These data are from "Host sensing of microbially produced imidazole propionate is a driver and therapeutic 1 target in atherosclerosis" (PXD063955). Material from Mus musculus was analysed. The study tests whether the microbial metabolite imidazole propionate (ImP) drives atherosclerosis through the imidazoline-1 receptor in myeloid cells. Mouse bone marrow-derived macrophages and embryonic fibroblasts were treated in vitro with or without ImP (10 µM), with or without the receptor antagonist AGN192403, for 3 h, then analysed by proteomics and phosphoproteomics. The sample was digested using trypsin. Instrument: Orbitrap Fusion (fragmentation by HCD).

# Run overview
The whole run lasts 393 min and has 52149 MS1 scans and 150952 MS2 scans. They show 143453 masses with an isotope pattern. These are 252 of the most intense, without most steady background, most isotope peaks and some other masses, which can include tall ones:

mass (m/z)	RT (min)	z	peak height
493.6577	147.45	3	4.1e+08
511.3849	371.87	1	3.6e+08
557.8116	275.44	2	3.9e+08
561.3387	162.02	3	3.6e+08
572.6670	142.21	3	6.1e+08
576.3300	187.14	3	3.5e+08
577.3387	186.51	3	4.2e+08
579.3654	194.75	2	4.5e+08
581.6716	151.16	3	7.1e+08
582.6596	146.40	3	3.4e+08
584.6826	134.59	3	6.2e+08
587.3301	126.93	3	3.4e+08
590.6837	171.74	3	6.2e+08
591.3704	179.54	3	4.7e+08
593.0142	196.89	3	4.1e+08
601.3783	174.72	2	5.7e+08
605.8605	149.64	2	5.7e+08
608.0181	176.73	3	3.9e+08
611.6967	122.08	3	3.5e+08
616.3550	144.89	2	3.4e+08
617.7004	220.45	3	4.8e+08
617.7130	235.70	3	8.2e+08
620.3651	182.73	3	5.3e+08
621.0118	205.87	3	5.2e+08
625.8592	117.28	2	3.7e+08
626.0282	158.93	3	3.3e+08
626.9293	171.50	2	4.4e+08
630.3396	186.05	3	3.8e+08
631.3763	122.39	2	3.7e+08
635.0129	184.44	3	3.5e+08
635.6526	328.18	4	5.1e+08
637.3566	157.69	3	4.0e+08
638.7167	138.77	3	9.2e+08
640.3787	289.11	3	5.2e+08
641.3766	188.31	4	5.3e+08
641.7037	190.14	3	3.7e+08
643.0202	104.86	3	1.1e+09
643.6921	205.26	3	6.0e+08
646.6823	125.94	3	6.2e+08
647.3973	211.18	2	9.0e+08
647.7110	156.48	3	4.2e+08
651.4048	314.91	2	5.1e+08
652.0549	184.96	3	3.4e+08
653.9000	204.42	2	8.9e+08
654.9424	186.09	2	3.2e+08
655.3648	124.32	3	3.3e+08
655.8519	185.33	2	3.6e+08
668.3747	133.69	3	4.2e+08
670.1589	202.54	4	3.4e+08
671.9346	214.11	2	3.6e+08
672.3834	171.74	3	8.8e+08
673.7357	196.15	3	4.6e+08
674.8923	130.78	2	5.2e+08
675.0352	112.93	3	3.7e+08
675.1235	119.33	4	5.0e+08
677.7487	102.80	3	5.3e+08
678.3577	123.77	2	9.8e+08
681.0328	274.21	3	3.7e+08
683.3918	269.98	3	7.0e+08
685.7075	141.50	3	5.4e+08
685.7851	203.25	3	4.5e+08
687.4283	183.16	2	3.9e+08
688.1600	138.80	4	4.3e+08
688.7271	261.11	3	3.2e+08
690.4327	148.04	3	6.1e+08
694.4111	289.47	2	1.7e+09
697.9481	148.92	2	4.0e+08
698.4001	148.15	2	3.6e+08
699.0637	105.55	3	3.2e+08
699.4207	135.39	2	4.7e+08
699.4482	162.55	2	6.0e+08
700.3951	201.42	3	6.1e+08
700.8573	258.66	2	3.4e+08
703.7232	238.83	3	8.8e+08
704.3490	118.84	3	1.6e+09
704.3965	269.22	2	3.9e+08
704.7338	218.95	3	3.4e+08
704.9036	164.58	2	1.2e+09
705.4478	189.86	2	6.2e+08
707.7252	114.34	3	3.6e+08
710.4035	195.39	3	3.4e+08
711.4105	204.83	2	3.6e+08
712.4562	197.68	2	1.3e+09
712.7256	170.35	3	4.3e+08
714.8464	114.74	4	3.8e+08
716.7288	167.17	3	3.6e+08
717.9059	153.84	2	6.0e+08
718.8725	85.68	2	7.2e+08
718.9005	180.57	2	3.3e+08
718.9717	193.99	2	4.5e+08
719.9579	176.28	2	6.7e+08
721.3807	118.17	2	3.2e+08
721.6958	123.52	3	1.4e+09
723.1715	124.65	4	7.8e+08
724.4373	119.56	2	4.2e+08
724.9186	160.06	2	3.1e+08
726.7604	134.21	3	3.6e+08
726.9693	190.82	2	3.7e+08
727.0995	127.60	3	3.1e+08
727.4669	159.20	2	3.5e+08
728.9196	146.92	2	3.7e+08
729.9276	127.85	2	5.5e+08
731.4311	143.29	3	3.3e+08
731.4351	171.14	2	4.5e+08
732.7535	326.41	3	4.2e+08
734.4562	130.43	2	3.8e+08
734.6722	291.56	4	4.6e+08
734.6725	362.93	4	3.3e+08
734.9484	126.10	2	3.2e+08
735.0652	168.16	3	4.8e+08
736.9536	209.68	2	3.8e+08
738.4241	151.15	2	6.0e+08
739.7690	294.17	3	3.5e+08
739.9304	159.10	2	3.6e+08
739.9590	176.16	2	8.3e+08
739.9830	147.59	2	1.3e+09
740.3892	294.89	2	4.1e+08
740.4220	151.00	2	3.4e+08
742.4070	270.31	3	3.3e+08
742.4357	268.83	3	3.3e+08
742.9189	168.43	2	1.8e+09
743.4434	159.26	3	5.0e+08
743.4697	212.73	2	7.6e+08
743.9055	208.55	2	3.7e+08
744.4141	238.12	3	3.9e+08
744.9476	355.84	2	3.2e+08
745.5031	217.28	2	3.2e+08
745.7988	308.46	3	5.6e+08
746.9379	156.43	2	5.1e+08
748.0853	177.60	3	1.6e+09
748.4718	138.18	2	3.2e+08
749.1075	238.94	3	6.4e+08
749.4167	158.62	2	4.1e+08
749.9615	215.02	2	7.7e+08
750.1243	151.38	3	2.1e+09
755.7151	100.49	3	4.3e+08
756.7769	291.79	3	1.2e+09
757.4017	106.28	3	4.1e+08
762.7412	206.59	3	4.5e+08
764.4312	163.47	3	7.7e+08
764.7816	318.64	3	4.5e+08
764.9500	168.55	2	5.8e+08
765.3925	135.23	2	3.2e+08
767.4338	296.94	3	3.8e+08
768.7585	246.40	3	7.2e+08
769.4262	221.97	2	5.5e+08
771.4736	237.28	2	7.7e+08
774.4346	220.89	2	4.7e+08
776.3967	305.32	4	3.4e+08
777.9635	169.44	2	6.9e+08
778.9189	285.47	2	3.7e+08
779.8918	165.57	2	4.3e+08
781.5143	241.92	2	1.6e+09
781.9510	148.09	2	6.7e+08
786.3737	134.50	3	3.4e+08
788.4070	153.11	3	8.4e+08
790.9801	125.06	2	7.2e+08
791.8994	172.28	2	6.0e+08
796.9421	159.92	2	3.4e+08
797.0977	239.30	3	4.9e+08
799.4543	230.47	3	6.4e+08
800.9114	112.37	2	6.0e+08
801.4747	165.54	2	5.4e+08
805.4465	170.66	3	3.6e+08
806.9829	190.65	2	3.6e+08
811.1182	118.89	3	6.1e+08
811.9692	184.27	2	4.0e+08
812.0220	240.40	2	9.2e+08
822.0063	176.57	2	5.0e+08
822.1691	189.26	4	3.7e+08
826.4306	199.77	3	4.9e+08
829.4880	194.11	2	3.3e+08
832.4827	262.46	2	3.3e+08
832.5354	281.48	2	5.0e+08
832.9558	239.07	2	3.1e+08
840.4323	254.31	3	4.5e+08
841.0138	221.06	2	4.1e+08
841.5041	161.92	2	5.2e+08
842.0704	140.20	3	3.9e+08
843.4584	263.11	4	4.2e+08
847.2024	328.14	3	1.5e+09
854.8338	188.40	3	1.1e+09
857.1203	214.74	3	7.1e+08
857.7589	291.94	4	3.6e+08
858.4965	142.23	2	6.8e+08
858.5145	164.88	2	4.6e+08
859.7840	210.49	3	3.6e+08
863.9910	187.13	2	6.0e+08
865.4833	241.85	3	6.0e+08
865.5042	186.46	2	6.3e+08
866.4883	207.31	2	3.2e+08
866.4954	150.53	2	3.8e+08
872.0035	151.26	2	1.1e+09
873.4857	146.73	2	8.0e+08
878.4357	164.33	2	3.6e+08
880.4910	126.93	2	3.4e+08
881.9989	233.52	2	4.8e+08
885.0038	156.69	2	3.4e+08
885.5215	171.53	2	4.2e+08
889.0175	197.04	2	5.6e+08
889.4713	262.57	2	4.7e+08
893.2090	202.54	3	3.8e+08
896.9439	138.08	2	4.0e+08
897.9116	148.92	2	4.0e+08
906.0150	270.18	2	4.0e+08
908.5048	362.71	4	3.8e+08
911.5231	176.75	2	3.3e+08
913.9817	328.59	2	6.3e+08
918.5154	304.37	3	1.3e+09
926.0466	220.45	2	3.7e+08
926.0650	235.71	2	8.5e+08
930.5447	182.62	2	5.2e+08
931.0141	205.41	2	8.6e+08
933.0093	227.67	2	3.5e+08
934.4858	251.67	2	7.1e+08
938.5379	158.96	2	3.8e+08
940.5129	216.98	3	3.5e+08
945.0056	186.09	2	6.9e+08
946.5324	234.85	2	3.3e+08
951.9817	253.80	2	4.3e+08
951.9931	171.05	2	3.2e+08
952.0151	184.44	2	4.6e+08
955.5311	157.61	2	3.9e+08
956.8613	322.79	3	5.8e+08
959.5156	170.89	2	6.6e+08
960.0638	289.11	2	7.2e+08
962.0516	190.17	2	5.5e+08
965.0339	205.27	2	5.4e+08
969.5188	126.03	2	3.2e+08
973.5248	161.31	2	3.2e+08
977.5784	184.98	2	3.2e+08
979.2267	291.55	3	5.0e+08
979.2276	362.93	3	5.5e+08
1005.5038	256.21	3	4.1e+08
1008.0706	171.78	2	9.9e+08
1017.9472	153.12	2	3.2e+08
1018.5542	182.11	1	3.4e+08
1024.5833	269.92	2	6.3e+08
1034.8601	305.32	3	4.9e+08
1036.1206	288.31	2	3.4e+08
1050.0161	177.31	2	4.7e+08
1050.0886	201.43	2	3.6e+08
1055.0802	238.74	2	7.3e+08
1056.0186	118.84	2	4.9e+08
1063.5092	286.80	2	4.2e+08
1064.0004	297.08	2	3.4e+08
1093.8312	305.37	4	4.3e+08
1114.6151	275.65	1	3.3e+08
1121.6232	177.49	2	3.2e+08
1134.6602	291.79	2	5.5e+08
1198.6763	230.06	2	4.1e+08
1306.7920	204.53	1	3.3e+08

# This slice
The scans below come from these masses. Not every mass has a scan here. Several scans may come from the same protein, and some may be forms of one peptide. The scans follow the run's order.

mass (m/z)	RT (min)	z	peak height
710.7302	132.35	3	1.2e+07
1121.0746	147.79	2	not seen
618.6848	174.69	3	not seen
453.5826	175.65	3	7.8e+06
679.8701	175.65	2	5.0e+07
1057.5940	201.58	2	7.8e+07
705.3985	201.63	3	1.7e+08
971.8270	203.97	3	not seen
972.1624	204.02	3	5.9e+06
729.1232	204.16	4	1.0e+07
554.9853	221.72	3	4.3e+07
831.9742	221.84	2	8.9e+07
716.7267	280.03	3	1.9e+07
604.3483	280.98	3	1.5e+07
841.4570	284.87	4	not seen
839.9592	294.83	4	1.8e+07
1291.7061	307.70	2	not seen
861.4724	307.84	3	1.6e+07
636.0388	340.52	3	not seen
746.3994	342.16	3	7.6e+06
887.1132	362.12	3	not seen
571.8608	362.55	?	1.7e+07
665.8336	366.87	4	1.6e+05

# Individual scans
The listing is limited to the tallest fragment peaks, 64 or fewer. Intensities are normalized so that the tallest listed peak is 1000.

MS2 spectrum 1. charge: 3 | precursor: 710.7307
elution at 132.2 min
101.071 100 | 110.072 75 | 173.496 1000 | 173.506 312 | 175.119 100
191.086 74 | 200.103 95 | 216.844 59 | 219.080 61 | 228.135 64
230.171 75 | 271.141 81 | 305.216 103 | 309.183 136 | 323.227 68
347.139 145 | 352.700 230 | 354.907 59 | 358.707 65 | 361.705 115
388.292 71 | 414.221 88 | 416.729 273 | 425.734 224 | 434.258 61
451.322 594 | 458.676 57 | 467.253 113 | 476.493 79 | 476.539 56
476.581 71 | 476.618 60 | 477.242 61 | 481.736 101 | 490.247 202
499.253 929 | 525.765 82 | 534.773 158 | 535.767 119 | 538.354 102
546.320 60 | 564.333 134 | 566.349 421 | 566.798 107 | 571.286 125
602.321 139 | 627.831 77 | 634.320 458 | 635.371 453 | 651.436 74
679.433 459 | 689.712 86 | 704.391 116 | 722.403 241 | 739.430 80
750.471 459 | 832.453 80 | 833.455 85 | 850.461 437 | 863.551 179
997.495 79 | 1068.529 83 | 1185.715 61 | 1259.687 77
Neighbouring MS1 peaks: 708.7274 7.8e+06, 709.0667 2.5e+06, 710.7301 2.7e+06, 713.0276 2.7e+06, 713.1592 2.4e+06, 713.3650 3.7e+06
Fragment matches: 451.322 is y(1) +K(tmtpro), 566.349 is y(2) +D, 679.433 is y(3) +L, 750.471 is y(4) +A, 863.551 is y(5) +L, 564.333 is b(3) +(tmtpro)-GTT, 635.371 is b(4) +A, 722.403 is b(5) +S, 850.461 is b(6) +Q, 997.495 is b(7) +M(ox), 1068.529 is b(8) +A, 546.320 is b(3)-H2O, 704.391 is b(5)-H2O, 832.453 is b(6)-H2O, 271.141 is AQA internal, 347.139 is QM(ox)A internal, 101.071 is imm Q, 305.216 is whole tag, 833.455 is b(6)-H2O M+1
Likeliest peptide: (tmtpro)-GTTASQM(ox)AQALALDK(tmtpro)
Probability correct: 99%

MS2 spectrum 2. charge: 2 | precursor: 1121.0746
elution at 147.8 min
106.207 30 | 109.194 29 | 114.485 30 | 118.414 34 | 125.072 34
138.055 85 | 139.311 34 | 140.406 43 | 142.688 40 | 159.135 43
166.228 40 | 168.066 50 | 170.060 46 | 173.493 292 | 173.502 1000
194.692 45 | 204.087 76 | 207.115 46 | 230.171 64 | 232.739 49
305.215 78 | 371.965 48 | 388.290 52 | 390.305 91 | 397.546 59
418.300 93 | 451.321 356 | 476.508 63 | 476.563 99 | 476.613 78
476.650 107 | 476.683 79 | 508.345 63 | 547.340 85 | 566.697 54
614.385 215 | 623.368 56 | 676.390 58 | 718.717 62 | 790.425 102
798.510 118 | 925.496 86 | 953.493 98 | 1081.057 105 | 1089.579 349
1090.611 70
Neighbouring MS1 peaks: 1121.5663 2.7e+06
Fragment matches: 451.321 is y(1) +K(tmtpro), 614.385 is y(2) +Y, 798.510 is y(4) +AL, 418.300 is b(1) +(tmtpro)-L, 547.340 is b(2) +E, 676.390 is b(3) +E, 790.425 is b(4) +N, 953.493 is b(5) +Y, 390.305 is a(1), 925.496 is a(5), 305.215 is whole tag
Likeliest peptide: (tmtpro)-LEENYNM(ox)NDALYK(tmtpro)
Probability correct: 99%

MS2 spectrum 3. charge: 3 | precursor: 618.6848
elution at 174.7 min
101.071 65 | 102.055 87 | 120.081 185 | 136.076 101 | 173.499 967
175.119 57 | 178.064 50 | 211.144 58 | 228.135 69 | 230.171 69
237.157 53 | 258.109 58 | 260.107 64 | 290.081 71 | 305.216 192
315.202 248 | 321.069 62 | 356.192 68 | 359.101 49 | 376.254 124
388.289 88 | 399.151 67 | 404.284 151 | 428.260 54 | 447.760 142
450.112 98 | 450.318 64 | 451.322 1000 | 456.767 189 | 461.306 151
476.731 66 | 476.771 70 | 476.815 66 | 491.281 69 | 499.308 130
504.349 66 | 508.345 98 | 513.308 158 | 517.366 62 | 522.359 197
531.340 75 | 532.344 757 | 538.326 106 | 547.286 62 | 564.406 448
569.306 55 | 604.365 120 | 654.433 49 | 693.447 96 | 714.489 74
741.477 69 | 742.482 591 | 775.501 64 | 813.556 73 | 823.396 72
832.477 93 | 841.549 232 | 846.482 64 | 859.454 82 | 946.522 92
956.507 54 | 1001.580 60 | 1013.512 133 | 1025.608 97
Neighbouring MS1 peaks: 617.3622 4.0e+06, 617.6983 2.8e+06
Fragment matches: 451.322 is y(1) +K(tmtpro), 564.406 is y(2) +I, 693.447 is y(3) +E, 1013.512 is y(5) +C(cam)C(cam), 404.284 is b(1) +(tmtpro)-V, 461.306 is b(2) +G, 532.344 is b(3) +A, 742.482 is b(5) +PL, 841.549 is b(6) +V, 1001.580 is b(7) +C(cam), 504.349 is a(3), 714.489 is a(5), 813.556 is a(6), 450.112 is C(cam)C(cam)E internal, 102.055 is imm E, 305.216 is whole tag
Likeliest peptide: (tmtpro)-VGAPLVC(cam)C(cam)EIK(tmtpro)
Probability correct: 90%

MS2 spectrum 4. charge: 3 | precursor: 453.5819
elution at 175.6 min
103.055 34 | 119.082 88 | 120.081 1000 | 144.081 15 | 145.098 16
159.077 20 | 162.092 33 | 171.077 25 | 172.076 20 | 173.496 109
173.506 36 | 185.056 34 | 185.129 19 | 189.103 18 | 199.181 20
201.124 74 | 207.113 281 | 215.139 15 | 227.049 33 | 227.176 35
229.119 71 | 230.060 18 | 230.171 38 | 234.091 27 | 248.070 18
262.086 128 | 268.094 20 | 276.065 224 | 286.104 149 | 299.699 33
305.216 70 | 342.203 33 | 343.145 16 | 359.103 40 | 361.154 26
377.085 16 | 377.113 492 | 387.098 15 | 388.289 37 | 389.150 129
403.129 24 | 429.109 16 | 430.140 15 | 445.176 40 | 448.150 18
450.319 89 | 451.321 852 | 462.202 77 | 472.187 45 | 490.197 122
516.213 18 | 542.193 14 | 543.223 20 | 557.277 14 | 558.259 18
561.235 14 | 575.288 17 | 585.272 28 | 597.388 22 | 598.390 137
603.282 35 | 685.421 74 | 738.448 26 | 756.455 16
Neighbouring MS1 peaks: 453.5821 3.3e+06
Fragment matches: 451.321 is y(1) +K(tmtpro), 598.390 is y(2) +F, 299.699 is y(2) 2+, 685.421 is y(3) +S, 756.455 is y(4) +A, 262.086 is b(2) +TC(cam), 377.113 is b(3) +D, 490.197 is b(4) +L, 603.282 is b(5) +L, 738.448 is y(4)-H2O, 359.103 is b(3)-H2O, 472.187 is b(4)-H2O, 585.272 is b(5)-H2O, 234.091 is a(2), 462.202 is a(4), 575.288 is a(5), 159.077 is AS internal, 185.129 is LA internal, 199.181 is LL-CO internal, 201.124 is DL-CO internal, 227.176 is LL internal, 229.119 is DL internal, 248.070 is C(cam)D-CO internal, 276.065 is C(cam)D internal, 342.203 is DLL internal, 389.150 is C(cam)DL internal, 120.081 is imm F, 305.216 is whole tag
Likeliest peptide: TC(cam)DLLASFK(tmtpro)
Probability correct: 99%

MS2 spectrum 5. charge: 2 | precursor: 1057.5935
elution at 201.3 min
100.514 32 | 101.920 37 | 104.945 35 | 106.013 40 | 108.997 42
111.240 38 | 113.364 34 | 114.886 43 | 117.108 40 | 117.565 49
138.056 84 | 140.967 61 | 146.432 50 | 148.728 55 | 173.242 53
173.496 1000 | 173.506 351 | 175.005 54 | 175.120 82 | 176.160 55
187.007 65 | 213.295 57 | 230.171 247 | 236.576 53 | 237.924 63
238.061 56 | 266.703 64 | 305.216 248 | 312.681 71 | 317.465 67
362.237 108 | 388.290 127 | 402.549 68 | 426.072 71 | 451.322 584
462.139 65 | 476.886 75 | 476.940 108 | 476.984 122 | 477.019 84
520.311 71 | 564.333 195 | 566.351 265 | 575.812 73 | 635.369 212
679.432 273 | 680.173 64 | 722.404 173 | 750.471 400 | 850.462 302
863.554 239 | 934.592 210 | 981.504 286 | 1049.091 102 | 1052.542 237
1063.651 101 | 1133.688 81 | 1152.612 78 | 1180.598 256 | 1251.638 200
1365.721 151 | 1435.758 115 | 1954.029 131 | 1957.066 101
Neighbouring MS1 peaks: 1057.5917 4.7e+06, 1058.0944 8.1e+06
Against scan 1, the neutral mass is about 16.00 Da lighter. Shared peaks include scan 1's b(4), b(5), b(6), y(1), y(2), y(3), y(4) and y(5). Shifted by that mass: that scan's b(7) to 981.504, b(8) to 1052.542.
Fragment matches: 451.322 is y(1) +K(tmtpro), 566.351 is y(2) +D, 679.432 is y(3) +L, 750.471 is y(4) +A, 863.554 is y(5) +L, 934.592 is y(6) +A, 1133.688 is y(8) +AQ, 362.237 is b(1) +(tmtpro)-G, 564.333 is b(3) +TT, 635.369 is b(4) +A, 722.404 is b(5) +S, 850.462 is b(6) +Q, 981.504 is b(7) +M, 1052.542 is b(8) +A, 1180.598 is b(9) +Q, 1251.638 is b(10) +A, 1435.758 is b(12) +LA, 1049.091 is precursor-NH3 2+, 305.216 is whole tag
Likeliest peptide: (tmtpro)-GTTASQMAQALALDK(tmtpro)
Probability correct: 99%

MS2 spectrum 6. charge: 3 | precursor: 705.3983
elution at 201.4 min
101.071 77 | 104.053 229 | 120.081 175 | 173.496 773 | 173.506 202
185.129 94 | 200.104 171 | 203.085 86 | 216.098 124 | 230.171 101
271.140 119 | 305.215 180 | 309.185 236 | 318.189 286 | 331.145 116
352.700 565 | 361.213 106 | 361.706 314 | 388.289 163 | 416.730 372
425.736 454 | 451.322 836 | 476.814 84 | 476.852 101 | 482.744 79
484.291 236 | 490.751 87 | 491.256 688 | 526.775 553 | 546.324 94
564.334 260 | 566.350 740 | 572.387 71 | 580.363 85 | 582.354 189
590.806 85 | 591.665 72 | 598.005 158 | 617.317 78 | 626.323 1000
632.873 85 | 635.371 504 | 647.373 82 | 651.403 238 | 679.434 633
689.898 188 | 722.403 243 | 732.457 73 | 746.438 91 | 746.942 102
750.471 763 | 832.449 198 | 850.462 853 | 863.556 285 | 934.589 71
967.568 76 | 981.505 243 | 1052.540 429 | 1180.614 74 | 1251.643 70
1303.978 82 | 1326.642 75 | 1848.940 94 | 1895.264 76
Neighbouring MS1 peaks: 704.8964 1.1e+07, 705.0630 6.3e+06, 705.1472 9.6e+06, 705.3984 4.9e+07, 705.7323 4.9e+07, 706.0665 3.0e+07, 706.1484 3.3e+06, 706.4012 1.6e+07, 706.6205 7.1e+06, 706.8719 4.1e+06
Same neutral mass as scan 5, in a different charge state and at about the same time. Shared peaks include that scan's b(8), b(10), y(1), y(2), y(3), y(4), y(5) and y(6).
Fragment matches: 451.322 is y(1) +K(tmtpro), 566.350 is y(2) +D, 679.434 is y(3) +L, 750.471 is y(4) +A, 863.556 is y(5) +L, 934.589 is y(6) +A, 632.873 is y(9) 2+ +MAQ, 564.334 is b(3) +(tmtpro)-GTT, 635.371 is b(4) +A, 722.403 is b(5) +S, 850.462 is b(6) +Q, 981.505 is b(7) +M, 1052.540 is b(8) +A, 1251.643 is b(10) +QA, 732.457 is y(4)-H2O, 546.324 is b(3)-H2O, 832.449 is b(6)-H2O, 185.129 is AL internal, 200.104 is AQ internal, 203.085 is MA internal, 216.098 is SQ internal, 271.140 is AQA internal, 331.145 is QMA internal, 101.071 is imm Q, 104.053 is imm M, 305.215 is whole tag
Likeliest peptide: (tmtpro)-GTTASQMAQALALDK(tmtpro)
Probability correct: 99%

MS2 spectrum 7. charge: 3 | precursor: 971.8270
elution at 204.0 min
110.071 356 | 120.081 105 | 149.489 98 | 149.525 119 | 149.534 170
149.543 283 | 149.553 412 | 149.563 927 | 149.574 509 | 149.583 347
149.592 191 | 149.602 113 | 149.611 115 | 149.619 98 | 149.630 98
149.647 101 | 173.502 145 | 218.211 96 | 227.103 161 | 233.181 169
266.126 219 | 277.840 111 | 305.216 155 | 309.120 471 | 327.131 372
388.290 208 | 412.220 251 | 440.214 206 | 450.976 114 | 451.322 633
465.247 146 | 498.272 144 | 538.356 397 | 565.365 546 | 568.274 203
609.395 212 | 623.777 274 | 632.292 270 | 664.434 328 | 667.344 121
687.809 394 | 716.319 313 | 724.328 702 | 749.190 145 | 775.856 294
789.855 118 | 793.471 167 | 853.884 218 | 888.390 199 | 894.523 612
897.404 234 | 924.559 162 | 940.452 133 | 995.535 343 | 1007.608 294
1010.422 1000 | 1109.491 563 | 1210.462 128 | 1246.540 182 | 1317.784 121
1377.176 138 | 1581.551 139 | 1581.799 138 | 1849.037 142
Fragment matches: 451.322 is y(1) +K(tmtpro), 565.365 is y(2) +N, 664.434 is y(3) +V, 793.471 is y(4) +E, 894.523 is y(5) +T, 1007.608 is y(6) +L, 465.247 is b(1) +(tmtpro)-C(cam), 724.328 is b(4) +SGN(deam), 1010.422 is b(8), 1109.491 is b(9) +V, 1246.540 is b(10) +H, 623.777 is b(10) 2+, 687.809 is b(11) 2+ +Q, 716.319 is b(12) 2+ +G, 789.855 is b(13) 2+ +F, 853.884 is b(14) 2+ +Q, 897.404 is b(15) 2+ +S, 1317.784 is y(9)-H2O, 888.390 is b(15)-H2O 2+, 266.126 is HQ internal, 110.071 is imm H, 120.081 is imm F, 305.216 is whole tag
Likeliest peptide: (tmtpro)-C(cam)SGN(deam)GGGDVHQGFQSLLTEVNK(tmtpro)
Probability correct: 95%

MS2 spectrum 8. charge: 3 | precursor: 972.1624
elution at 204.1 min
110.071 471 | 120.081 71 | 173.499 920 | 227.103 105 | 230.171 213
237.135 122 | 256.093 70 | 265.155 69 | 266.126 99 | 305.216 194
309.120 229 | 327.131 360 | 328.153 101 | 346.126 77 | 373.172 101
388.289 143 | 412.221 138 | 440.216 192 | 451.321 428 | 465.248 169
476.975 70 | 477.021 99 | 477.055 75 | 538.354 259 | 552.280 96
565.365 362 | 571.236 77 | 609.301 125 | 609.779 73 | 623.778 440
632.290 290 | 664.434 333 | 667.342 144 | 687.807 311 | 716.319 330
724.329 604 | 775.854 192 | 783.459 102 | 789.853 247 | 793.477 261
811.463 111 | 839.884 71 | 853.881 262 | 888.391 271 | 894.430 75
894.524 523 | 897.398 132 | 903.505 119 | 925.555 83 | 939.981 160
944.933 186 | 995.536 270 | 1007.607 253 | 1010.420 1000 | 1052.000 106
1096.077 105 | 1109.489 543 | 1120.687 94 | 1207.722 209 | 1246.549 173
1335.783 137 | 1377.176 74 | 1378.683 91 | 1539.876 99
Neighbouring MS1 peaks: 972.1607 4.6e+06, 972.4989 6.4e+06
Fragment matches: 451.321 is y(1) +K(tmtpro), 565.365 is y(2) +N, 664.434 is y(3) +V, 793.477 is y(4) +E, 894.524 is y(5) +T, 1007.607 is y(6) +L, 1120.687 is y(7) +L, 1207.722 is y(8) +S, 1335.783 is y(9) +Q, 1539.876 is y(11) +GF, 465.248 is b(1) +(tmtpro)-C(cam), 552.280 is b(2) +S, 609.301 is b(3) +G, 724.329 is b(4) +N(deam), 1010.420 is b(8), 1109.489 is b(9) +V, 1246.549 is b(10) +H, 623.778 is b(10) 2+, 687.807 is b(11) 2+ +Q, 716.319 is b(12) 2+ +G, 789.853 is b(13) 2+ +F, 853.881 is b(14) 2+ +Q, 897.398 is b(15) 2+ +S, 888.391 is b(15)-H2O 2+, 944.933 is b(16)-H2O 2+, 1052.000 is b(18)-H2O 2+, 237.135 is VH internal, 266.126 is HQ internal, 110.071 is imm H, 120.081 is imm F, 305.216 is whole tag
Likeliest peptide: (tmtpro)-C(cam)SGN(deam)GGGDVHQGFQSLLTEVNK(tmtpro) selected as M+1
Probability correct: 90%

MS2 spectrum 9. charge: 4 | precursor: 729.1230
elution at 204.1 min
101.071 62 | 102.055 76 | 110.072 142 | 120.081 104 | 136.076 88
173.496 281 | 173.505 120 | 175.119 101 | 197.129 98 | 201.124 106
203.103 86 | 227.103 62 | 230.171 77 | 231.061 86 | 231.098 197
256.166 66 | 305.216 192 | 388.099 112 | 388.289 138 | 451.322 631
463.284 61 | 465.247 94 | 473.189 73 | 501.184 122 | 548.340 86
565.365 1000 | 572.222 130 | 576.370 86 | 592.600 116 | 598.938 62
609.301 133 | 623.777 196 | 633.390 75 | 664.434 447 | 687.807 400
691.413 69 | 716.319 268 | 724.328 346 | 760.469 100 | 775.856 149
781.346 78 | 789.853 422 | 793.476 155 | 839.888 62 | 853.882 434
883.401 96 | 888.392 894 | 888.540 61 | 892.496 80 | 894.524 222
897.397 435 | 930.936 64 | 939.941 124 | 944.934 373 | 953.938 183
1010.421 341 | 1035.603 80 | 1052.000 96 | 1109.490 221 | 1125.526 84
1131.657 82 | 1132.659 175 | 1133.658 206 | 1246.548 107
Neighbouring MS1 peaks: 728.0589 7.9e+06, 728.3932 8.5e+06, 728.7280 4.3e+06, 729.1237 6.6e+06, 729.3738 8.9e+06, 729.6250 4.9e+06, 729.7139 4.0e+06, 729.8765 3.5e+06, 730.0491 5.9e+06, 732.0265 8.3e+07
Same neutral mass as scan 7, at another charge and at about the same time. Shared peaks include scan 7's b(13) 2+, b(14) 2+, b(15) 2+, y(1), y(2), y(3), y(4) and y(5).
Fragment matches: 451.322 is y(1) +K(tmtpro), 565.365 is y(2) +N, 664.434 is y(3) +V, 793.476 is y(4) +E, 894.524 is y(5) +T, 465.247 is b(1) +(tmtpro)-C(cam), 609.301 is b(3) +SG, 724.328 is b(4) +N(deam), 781.346 is b(5) +G, 1010.421 is b(8) +GGD, 1109.490 is b(9) +V, 1246.548 is b(10) +H, 623.777 is b(10) 2+, 687.807 is b(11) 2+ +Q, 716.319 is b(12) 2+ +G, 789.853 is b(13) 2+ +F, 853.882 is b(14) 2+ +Q, 897.397 is b(15) 2+ +S, 953.938 is b(16) 2+ +L, 1125.526 is b(19) 2+ +LTE, 548.340 is y(2)-NH3, 888.392 is b(15)-H2O 2+, 944.934 is b(16)-H2O 2+, 1052.000 is b(18)-H2O 2+, 201.124 is SL internal, 203.103 is TE-CO internal, 231.098 is TE internal, 101.071 is imm Q, 102.055 is imm E, 110.072 is imm H, 120.081 is imm F, 305.216 is whole tag
Likeliest peptide: (tmtpro)-C(cam)SGN(deam)GGGDVHQGFQSLLTEVNK(tmtpro)
Probability correct: 99%

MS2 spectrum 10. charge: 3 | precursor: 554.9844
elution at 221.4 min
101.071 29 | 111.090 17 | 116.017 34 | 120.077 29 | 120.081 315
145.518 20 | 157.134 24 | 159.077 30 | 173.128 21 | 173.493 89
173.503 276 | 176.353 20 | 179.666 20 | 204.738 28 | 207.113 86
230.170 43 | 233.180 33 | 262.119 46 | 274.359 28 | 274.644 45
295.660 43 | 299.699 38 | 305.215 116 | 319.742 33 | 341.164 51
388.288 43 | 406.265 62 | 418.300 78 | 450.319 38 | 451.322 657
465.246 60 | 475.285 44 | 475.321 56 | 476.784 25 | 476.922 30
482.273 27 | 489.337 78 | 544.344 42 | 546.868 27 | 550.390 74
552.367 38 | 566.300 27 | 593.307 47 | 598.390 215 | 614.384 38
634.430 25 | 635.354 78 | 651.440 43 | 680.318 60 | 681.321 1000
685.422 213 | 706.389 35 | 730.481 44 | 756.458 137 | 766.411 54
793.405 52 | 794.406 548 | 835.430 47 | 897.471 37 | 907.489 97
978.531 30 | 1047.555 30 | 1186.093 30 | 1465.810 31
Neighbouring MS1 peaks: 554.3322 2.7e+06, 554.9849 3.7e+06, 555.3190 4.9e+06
Against scan 4, this peptide measures about 304.21 Da heavier. The peaks in common include that scan's y(1), y(2), y(2) 2+, y(3) and y(4). Moved by the same mass: that scan's b(2) to 566.300, b(3) to 681.321, b(4) to 794.406, b(5) to 907.489.
Fragment matches: 451.322 is y(1) +K(tmtpro), 598.390 is y(2) +F, 299.699 is y(2) 2+, 685.422 is y(3) +S, 756.458 is y(4) +A, 406.265 is b(1) +(tmtpro)-T, 566.300 is b(2) +C(cam), 681.321 is b(3) +D, 794.406 is b(4) +L, 907.489 is b(5) +L, 978.531 is b(6) +A, 1047.555 is b(7)-H2O, 766.411 is a(4), 159.077 is AS internal, 120.081 is imm F, 305.215 is whole tag
Likeliest peptide: (tmtpro)-TC(cam)DLLASFK(tmtpro)
Probability correct: 99%

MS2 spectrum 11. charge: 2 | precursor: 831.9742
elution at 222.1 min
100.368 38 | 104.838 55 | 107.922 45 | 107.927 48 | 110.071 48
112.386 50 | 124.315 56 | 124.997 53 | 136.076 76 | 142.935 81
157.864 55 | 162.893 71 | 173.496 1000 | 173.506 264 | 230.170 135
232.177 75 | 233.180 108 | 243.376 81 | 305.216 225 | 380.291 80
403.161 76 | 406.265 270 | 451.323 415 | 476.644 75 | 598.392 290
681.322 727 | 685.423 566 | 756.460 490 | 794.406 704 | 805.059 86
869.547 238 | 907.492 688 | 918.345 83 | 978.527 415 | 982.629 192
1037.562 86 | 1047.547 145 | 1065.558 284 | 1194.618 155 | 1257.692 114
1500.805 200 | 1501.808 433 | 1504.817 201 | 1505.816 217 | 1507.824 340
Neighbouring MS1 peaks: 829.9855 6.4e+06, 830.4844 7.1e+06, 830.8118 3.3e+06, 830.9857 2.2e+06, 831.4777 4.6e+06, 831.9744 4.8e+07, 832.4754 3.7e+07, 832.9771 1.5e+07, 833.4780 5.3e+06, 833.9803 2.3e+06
The same neutral mass as scan 10, at another charge. Shared peaks include scan 10's b(3), b(4), b(5), b(6), y(1), y(2), y(3) and y(4).
Fragment matches: 451.323 is y(1) +K(tmtpro), 598.392 is y(2) +F, 685.423 is y(3) +S, 756.460 is y(4) +A, 869.547 is y(5) +L, 982.629 is y(6) +L, 1257.692 is y(8) +C(cam)D, 406.265 is b(1) +(tmtpro)-T, 681.322 is b(3) +C(cam)D, 794.406 is b(4) +L, 907.492 is b(5) +L, 978.527 is b(6) +A, 1065.558 is b(7) +S, 1047.547 is b(7)-H2O, 1194.618 is b(8)-H2O, 1037.562 is a(7), 305.216 is whole tag
Likeliest peptide: (tmtpro)-TC(cam)DLLASFK(tmtpro)
Probability correct: 99%

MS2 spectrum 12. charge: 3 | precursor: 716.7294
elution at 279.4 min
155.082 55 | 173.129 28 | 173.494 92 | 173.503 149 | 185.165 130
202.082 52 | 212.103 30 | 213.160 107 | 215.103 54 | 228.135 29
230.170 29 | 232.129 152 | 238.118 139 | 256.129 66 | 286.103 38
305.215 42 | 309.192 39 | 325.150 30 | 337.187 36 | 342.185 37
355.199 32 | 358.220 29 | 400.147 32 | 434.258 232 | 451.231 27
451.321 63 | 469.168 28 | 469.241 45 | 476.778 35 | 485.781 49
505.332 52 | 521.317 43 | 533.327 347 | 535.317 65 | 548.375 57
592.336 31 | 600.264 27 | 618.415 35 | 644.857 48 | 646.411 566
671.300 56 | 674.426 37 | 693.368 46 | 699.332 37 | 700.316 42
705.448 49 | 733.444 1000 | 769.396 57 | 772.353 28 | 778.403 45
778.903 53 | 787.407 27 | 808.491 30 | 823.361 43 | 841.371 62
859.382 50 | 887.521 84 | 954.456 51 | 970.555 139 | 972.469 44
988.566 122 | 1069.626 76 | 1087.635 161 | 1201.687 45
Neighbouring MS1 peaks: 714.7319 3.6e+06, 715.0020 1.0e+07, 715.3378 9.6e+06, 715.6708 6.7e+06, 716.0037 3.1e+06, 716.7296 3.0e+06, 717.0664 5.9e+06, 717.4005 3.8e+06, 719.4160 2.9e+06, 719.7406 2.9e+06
Fragment matches: 232.129 is y(2) +VN, 434.258 is b(1) +(tmtpro)-E, 533.327 is b(2) +V, 646.411 is b(3) +L, 733.444 is b(4) +S, 887.521 is b(6) +PG, 988.566 is b(7) +T, 1087.635 is b(8) +V, 1201.687 is b(9) +N, 215.103 is y(2)-NH3, 970.555 is b(7)-H2O, 1069.626 is b(8)-H2O, 505.332 is a(2), 618.415 is a(3), 705.448 is a(4), 155.082 is PG internal, 185.165 is VL-CO internal, 202.082 is NS internal, 213.160 is VL internal, 238.118 is PGT-H2O internal, 256.129 is PGT internal, 355.199 is LSPG internal, 469.241 is PGTVN internal, 305.215 is whole tag
Likeliest peptide: (tmtpro)-EVLSPGTVNSDTSLVLVN
Probability correct: 99%

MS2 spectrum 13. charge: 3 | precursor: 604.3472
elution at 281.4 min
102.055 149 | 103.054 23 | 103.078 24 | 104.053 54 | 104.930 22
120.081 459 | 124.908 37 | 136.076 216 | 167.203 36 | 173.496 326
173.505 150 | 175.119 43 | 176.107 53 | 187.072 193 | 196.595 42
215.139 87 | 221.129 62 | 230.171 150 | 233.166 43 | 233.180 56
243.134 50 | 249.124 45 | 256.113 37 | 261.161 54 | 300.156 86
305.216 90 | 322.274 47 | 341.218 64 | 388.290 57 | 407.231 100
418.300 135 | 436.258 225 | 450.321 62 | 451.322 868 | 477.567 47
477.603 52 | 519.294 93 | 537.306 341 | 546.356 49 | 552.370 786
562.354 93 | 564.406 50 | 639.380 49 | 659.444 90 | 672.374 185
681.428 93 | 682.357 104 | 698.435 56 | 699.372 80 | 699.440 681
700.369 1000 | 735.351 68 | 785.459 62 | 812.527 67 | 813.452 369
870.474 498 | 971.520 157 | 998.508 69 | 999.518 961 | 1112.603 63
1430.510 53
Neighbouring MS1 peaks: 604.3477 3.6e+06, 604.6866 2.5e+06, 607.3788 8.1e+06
Fragment matches: 451.322 is y(1) +K(tmtpro), 552.370 is y(2) +T, 699.440 is y(3) +F, 812.527 is y(4) +I, 436.258 is b(1) +(tmtpro)-M, 537.306 is b(2) +T, 700.369 is b(3) +Y, 813.452 is b(4) +I, 870.474 is b(5) +G, 999.518 is b(6) +E, 1112.603 is b(7) +I, 681.428 is y(3)-H2O, 341.218 is y(3)-H2O 2+, 519.294 is b(2)-H2O, 682.357 is b(3)-H2O, 672.374 is a(3), 785.459 is a(4), 971.520 is a(6), 187.072 is GE internal, 215.139 is EI-CO internal, 221.129 is FT-CO internal, 233.166 is IF-CO internal, 243.134 is EI internal, 249.124 is FT internal, 261.161 is IF internal, 300.156 is IGE internal, 102.055 is imm E, 104.053 is imm M, 120.081 is imm F, 136.076 is imm Y, 305.216 is whole tag
Likeliest peptide: (tmtpro)-MTYIGEIFTK(tmtpro)
Probability correct: 99%

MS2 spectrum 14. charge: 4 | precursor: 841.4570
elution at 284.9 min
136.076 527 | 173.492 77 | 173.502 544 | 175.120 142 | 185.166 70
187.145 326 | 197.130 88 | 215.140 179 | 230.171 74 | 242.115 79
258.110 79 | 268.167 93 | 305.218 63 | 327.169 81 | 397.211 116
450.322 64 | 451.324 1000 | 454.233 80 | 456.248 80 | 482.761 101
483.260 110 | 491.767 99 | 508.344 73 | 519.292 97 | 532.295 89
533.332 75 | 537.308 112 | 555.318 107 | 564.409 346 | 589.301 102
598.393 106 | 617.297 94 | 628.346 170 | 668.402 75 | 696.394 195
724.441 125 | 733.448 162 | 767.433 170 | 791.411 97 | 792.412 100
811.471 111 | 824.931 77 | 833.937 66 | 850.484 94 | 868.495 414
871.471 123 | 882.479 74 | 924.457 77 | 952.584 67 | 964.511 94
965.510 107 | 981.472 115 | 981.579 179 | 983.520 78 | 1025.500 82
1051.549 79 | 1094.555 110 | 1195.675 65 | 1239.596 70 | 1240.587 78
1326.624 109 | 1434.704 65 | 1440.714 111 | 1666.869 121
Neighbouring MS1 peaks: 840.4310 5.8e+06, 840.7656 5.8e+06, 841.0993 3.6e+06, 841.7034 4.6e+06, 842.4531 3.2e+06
Fragment matches: 451.324 is y(1) +K(tmtpro), 564.409 is y(2) +I, 724.441 is y(3) +C(cam), 811.471 is y(4) +S, 868.495 is y(5) +G, 981.579 is y(6) +I, 215.140 is b(2) +TL, 1666.869 is b(17), 833.937 is b(17) 2+, 850.484 is y(5)-H2O, 197.130 is b(2)-H2O, 456.248 is b(5)-H2O, 555.318 is b(6)-H2O, 668.402 is b(7)-H2O, 824.931 is b(17)-H2O 2+, 1051.549 is b(22)-H2O 2+, 187.145 is a(2), 258.110 is AEG internal, 268.167 is PVA internal, 397.211 is PVAE internal, 454.233 is PVAEG internal, 617.297 is PVAEGY internal, 136.076 is imm Y, 305.218 is whole tag
Likeliest peptide: TLTGTVIDSGDGVTHVIPVAEGYVIGSC(cam)IK(tmtpro)
Probability correct: 90%

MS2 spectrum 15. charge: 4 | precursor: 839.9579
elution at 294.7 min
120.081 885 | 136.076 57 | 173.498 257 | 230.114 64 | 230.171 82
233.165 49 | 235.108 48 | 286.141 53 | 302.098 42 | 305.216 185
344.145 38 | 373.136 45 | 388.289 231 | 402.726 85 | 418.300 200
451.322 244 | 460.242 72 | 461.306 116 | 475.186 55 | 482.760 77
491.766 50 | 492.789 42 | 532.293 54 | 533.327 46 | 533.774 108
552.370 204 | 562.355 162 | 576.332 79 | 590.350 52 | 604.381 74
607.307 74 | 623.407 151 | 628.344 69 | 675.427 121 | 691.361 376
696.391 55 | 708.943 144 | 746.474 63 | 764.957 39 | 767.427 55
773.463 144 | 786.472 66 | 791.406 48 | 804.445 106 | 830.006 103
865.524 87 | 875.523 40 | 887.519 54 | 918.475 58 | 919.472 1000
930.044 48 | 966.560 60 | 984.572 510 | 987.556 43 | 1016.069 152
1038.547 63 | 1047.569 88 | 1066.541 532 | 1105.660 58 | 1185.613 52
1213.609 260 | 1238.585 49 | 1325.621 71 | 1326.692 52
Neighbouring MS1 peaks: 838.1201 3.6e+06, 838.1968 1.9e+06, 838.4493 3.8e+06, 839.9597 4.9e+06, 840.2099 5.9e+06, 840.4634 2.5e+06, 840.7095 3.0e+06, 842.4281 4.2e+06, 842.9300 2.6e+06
Fragment matches: 451.322 is y(1) +K(tmtpro), 552.370 is y(2) +T, 623.407 is y(3) +A, 786.472 is y(4) +Y, 887.519 is y(5) +T, 984.572 is y(6) +P, 492.789 is y(6) 2+, 708.943 is y(7) 2+ +K(tmtpro), 773.463 is y(8) 2+ +E, 830.006 is y(9) 2+ +I, 865.524 is y(10) 2+ +A, 930.044 is y(11) 2+ +E, 987.556 is y(12) 2+ +D, 1016.069 is y(13) 2+ +G, 461.306 is b(2) +(tmtpro)-GV, 576.332 is b(3) +D, 691.361 is b(4) +D, 804.445 is b(5) +L, 919.472 is b(6) +D, 1066.541 is b(7) +F, 1213.609 is b(8) +F, 1326.692 is b(9) +I, 966.560 is y(6)-H2O, 764.957 is y(8)-NH3 2+, 1038.547 is a(7), 1185.613 is a(8), 235.108 is YA internal, 286.141 is IGD internal, 302.098 is GDE internal, 344.145 is DDL internal, 373.136 is GDEA internal, 562.355 is EK(tmtpro) internal, 746.474 is AIEK(tmtpro) internal, 120.081 is imm F, 136.076 is imm Y, 305.216 is whole tag
Likeliest peptide: (tmtpro)-GVDDLDFFIGDEAIEK(tmtpro)PTYATK(tmtpro)
Probability correct: 99%
Probably co-isolated: (tmtpro)-DLYANTVLSGGTTMYPGIADR (3+, m/z 840.43): 533.327 is b(2), 628.344 is y(6), 696.391 is b(3), 767.427 is b(4), 791.406 is y(7), 1238.585 is y(12), 1325.621 is y(13)

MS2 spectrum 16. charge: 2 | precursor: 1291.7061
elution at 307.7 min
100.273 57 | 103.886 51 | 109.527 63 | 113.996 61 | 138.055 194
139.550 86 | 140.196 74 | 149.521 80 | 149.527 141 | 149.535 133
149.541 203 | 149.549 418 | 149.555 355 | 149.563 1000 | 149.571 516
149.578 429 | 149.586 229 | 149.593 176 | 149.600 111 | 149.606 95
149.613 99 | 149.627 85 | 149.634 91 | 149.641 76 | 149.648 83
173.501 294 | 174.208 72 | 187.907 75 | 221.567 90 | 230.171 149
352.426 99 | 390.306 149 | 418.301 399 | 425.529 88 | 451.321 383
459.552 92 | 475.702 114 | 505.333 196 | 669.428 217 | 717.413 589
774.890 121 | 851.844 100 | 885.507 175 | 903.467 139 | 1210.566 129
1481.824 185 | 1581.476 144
Fragment matches: 451.321 is y(1) +K(tmtpro), 669.428 is y(3) +AF, 885.507 is y(5) +TD, 1481.824 is y(11), 418.301 is b(1) +(tmtpro)-L, 505.333 is b(2) +S, 717.413 is b(4) +PD, 390.306 is a(1)
Likeliest peptide: (tmtpro)-LSPDPWTPETGLVTDAFK(tmtpro)
Probability correct: 90%

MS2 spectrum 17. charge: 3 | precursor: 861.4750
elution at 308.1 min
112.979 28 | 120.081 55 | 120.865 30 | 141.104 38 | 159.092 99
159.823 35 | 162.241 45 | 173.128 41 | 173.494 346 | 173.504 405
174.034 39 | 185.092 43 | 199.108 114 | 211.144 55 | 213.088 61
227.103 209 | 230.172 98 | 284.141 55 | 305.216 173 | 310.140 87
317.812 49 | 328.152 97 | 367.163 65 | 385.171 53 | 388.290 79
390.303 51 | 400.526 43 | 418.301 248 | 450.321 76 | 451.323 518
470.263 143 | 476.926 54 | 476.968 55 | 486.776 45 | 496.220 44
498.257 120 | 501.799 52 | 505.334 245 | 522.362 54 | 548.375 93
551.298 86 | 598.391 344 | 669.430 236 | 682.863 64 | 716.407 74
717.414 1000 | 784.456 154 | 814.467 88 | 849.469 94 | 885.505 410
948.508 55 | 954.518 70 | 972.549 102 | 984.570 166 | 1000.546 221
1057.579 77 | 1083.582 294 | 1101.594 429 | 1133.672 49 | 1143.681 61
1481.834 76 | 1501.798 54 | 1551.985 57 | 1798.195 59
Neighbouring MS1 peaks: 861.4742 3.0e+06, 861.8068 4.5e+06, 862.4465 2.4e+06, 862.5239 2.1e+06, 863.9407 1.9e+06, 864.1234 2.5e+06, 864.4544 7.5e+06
Same neutral mass as scan 16, at another charge and at about the same time. The peaks in common include scan 16's b(1), b(2), b(4), y(1), y(3), y(5) and y(11).
Fragment matches: 451.323 is y(1) +K(tmtpro), 598.391 is y(2) +F, 669.430 is y(3) +A, 784.456 is y(4) +D, 885.505 is y(5) +T, 984.570 is y(6) +V, 1481.834 is y(11), 418.301 is b(1) +(tmtpro)-L, 505.334 is b(2) +S, 717.414 is b(4) +PD, 814.467 is b(5) +P, 1000.546 is b(6) +W, 1101.594 is b(7) +T, 1083.582 is b(7)-H2O, 390.303 is a(1), 972.549 is a(6), 185.092 is SP internal, 199.108 is TP internal, 213.088 is PD internal, 227.103 is PE internal, 284.141 is PW internal, 310.140 is PDP internal, 328.152 is TPE internal, 385.171 is PETG internal, 496.220 is PDPW internal, 498.257 is PETGL internal, 120.081 is imm F, 159.092 is imm W, 305.216 is whole tag
Likeliest peptide: (tmtpro)-LSPDPWTPETGLVTDAFK(tmtpro)
Probability correct: 99%

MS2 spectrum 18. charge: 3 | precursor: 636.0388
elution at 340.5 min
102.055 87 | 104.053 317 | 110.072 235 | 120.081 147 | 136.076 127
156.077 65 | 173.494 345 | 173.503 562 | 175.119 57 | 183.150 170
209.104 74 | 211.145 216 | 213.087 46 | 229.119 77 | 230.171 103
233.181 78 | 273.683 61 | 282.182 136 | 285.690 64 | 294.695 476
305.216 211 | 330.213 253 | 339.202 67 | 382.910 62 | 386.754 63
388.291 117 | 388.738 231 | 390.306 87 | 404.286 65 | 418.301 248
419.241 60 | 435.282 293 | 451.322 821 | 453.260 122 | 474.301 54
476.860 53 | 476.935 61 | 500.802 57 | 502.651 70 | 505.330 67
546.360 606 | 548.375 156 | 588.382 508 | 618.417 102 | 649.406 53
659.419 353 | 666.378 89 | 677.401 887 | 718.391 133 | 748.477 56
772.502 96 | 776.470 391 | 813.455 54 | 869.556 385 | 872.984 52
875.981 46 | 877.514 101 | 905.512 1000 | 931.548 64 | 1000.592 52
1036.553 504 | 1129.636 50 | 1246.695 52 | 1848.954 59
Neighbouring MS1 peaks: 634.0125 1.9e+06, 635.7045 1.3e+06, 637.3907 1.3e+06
Fragment matches: none made
Likeliest peptide: unknown
Some peaks fit a peptide that may have been co-isolated: (tmtpro)-LQMVEMPLAHK(tmtpro) (3+, m/z 635.70): 451.322 is y(1), 546.360 is b(2), 588.382 is y(2), 659.419 is y(3), 677.401 is b(3), 772.502 is y(4), 776.470 is b(4), 869.556 is y(5), 905.512 is b(5), 1000.592 is y(6), 1036.553 is b(6), 1129.636 is y(7)

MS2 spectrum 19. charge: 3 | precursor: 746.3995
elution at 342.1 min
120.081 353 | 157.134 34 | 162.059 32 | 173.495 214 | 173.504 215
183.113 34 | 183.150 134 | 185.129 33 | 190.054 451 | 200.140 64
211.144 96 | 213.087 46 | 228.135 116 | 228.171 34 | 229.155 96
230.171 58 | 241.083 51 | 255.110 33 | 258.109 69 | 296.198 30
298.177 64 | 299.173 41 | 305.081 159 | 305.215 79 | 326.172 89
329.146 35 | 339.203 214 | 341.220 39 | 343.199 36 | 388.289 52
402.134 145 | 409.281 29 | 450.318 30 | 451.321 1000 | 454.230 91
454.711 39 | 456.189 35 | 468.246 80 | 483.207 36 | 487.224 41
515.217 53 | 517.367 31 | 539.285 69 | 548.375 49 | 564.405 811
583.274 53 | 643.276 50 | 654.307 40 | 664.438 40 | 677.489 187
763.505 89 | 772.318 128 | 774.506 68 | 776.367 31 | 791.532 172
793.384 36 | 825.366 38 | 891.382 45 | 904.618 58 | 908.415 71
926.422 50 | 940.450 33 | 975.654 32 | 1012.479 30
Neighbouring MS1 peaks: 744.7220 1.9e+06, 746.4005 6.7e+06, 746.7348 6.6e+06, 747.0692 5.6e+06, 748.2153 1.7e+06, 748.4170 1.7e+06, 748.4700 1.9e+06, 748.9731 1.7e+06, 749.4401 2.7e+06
Fragment matches: 451.321 is y(1) +K(tmtpro), 564.405 is y(2) +L, 677.489 is y(3) +L, 791.532 is y(4) +N, 904.618 is y(5) +L, 975.654 is y(6) +A, 190.054 is b(1) +(ac)-M(ox), 305.081 is b(2) +D, 402.134 is b(3) +P, 515.217 is b(4) +L, 643.276 is b(5) +Q, 772.318 is b(6) +E, 774.506 is y(4)-NH3, 241.083 is b(2)-CH4SO, 162.059 is a(1), 487.224 is a(4), 157.134 is AL-CO internal, 183.150 is PL-CO internal, 185.129 is AL internal, 200.140 is LN-CO internal, 211.144 is PL internal, 213.087 is DP internal, 228.135 is LN internal, 258.109 is QE internal, 299.173 is ALN internal, 326.172 is DPL internal, 329.146 is QEA internal, 339.203 is PLQ internal, 341.220 is LNL internal, 454.230 is DPLQ internal, 468.246 is PLQE internal, 539.285 is PLQEA internal, 120.081 is imm F, 305.215 is whole tag
Likeliest peptide: (ac)-M(ox)DPLQEANGTFALNLLK(tmtpro)
Probability correct: 99%

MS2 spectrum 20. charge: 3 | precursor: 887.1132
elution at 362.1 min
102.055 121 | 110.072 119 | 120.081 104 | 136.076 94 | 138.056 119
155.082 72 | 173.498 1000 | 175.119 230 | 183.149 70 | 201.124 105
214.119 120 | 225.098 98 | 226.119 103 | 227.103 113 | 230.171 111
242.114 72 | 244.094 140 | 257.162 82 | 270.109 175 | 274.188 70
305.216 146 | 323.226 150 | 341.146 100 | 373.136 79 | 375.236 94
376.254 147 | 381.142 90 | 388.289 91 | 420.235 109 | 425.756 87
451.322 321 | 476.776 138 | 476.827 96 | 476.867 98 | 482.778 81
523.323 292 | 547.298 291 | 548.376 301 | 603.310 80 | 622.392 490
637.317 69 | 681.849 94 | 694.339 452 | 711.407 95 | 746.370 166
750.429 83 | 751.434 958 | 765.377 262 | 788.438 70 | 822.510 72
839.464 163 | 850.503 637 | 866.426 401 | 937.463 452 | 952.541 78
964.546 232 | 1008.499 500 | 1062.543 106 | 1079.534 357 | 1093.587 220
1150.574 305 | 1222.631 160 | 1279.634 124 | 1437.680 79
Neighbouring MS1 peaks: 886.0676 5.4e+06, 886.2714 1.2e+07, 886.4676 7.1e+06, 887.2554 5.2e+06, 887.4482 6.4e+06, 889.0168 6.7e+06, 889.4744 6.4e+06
Fragment matches: 175.119 is y(1) +R, 274.188 is y(2) +V, 375.236 is y(3) +T, 637.317 is y(5) +MM, 694.339 is y(6) +G, 765.377 is y(7) +A, 866.426 is y(8) +T, 937.463 is y(9) +A, 1008.499 is y(10) +A, 1079.534 is y(11) +A, 1150.574 is y(12) +A, 1437.680 is y(15) +GTE, 376.254 is b(1) +(tmtpro)-A, 523.323 is b(2) +F, 622.392 is b(3) +V, 751.434 is b(4) +E, 850.503 is b(5) +V, 964.546 is b(6) +N, 1093.587 is b(7) +E, 1222.631 is b(8) +E, 257.162 is y(2)-NH3, 822.510 is a(5), 201.124 is TV internal, 214.119 is VN internal, 244.094 is NE internal, 373.136 is NEE internal, 102.055 is imm E, 120.081 is imm F, 305.216 is whole tag
Likeliest peptide: (tmtpro)-AFVEVNEEGTEAAAATAGMMTVR
Probability correct: 90%

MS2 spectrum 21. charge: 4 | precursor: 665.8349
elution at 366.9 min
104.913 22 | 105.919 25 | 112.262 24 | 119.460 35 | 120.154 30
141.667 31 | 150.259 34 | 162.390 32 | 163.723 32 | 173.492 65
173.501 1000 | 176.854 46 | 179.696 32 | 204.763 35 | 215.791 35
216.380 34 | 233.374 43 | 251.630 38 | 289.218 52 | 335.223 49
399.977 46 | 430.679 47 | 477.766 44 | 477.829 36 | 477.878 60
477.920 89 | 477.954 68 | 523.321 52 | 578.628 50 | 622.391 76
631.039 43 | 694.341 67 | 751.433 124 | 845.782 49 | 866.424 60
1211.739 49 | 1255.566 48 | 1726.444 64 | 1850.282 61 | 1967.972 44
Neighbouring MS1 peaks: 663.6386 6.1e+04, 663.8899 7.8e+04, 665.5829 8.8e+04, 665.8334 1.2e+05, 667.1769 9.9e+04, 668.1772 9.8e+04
Fragment matches: 694.341 is y(6), 866.424 is y(8) +TA, 523.321 is b(2) +(tmtpro)-AF, 622.391 is b(3) +V, 751.433 is b(4) +E
Likeliest peptide: (tmtpro)-AFVEVNEEGTEAAAATAGMMTVR selected as M+1
Probability correct: 60%
Other possibilities: none of these (40%)

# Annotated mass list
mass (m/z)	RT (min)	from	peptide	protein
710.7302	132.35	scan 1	(tmtpro)-GTTASQM(ox)AQALALDK(tmtpro)	Serpinb6
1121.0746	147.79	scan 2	(tmtpro)-LEENYNM(ox)NDALYK(tmtpro)	Serpinb6
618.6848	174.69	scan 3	(tmtpro)-VGAPLVC(cam)C(cam)EIK(tmtpro)	Acsl3
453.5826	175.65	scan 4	TC(cam)DLLASFK(tmtpro)	Serpinb6
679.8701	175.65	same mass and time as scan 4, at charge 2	TC(cam)DLLASFK(tmtpro)	Serpinb6
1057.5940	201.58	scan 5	(tmtpro)-GTTASQMAQALALDK(tmtpro)	Serpinb6
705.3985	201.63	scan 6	(tmtpro)-GTTASQMAQALALDK(tmtpro)	Serpinb6
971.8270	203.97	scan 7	(tmtpro)-C(cam)SGN(deam)GGGDVHQGFQSLLTEVNK(tmtpro)	Serpinb6
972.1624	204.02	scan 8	(tmtpro)-C(cam)SGN(deam)GGGDVHQGFQSLLTEVNK(tmtpro) selected as M+1	Serpinb6
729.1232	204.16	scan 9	(tmtpro)-C(cam)SGN(deam)GGGDVHQGFQSLLTEVNK(tmtpro)	Serpinb6
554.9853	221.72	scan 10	(tmtpro)-TC(cam)DLLASFK(tmtpro)	Serpinb6
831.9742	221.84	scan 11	(tmtpro)-TC(cam)DLLASFK(tmtpro)	Serpinb6
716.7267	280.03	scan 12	(tmtpro)-EVLSPGTVNSDTSLVLVN	Serpinb6
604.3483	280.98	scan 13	(tmtpro)-MTYIGEIFTK(tmtpro)	Serpinb6
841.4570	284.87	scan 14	TLTGTVIDSGDGVTHVIPVAEGYVIGSC(cam)IK(tmtpro)	Actr3
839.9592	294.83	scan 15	(tmtpro)-GVDDLDFFIGDEAIEK(tmtpro)PTYATK(tmtpro)	Actr3
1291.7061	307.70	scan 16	(tmtpro)-LSPDPWTPETGLVTDAFK(tmtpro)	Acsl3
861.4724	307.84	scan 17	(tmtpro)-LSPDPWTPETGLVTDAFK(tmtpro)	Acsl3
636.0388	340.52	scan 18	unlabelled	-
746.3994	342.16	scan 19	(ac)-M(ox)DPLQEANGTFALNLLK(tmtpro)	Serpinb6
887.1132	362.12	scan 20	(tmtpro)-AFVEVNEEGTEAAAATAGMMTVR	Serpinb6
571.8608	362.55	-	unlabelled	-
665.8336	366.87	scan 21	(tmtpro)-AFVEVNEEGTEAAAATAGMMTVR selected as M+1 (uncertain)	Serpinb6, if the peptide is right

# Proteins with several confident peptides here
- Scans 1, 2, 4, 5, 6, 7, 8, 9, 10, 11, 12, 13, 19 and 20: 8 peptides of Serpin B6 (Serpinb6, Q60854). These scans cover residues 1-17, 47-83, 101-109, 150-167, 210-219, 278-290 and 321-343 of its 378 residues. Scan 21 may belong here too.
- Scans 3, 16 and 17: 2 peptides of Fatty acid CoA ligase Acsl3 (Acsl3, Q9CZW4). These scans cover residues 497-507 and 682-699 of its 720 residues.
- Scans 14 and 15: 2 peptides of Actin-related protein 3 (Actr3, Q99JY9). These scans cover residues 54-75 and 162-191 of its 418 residues.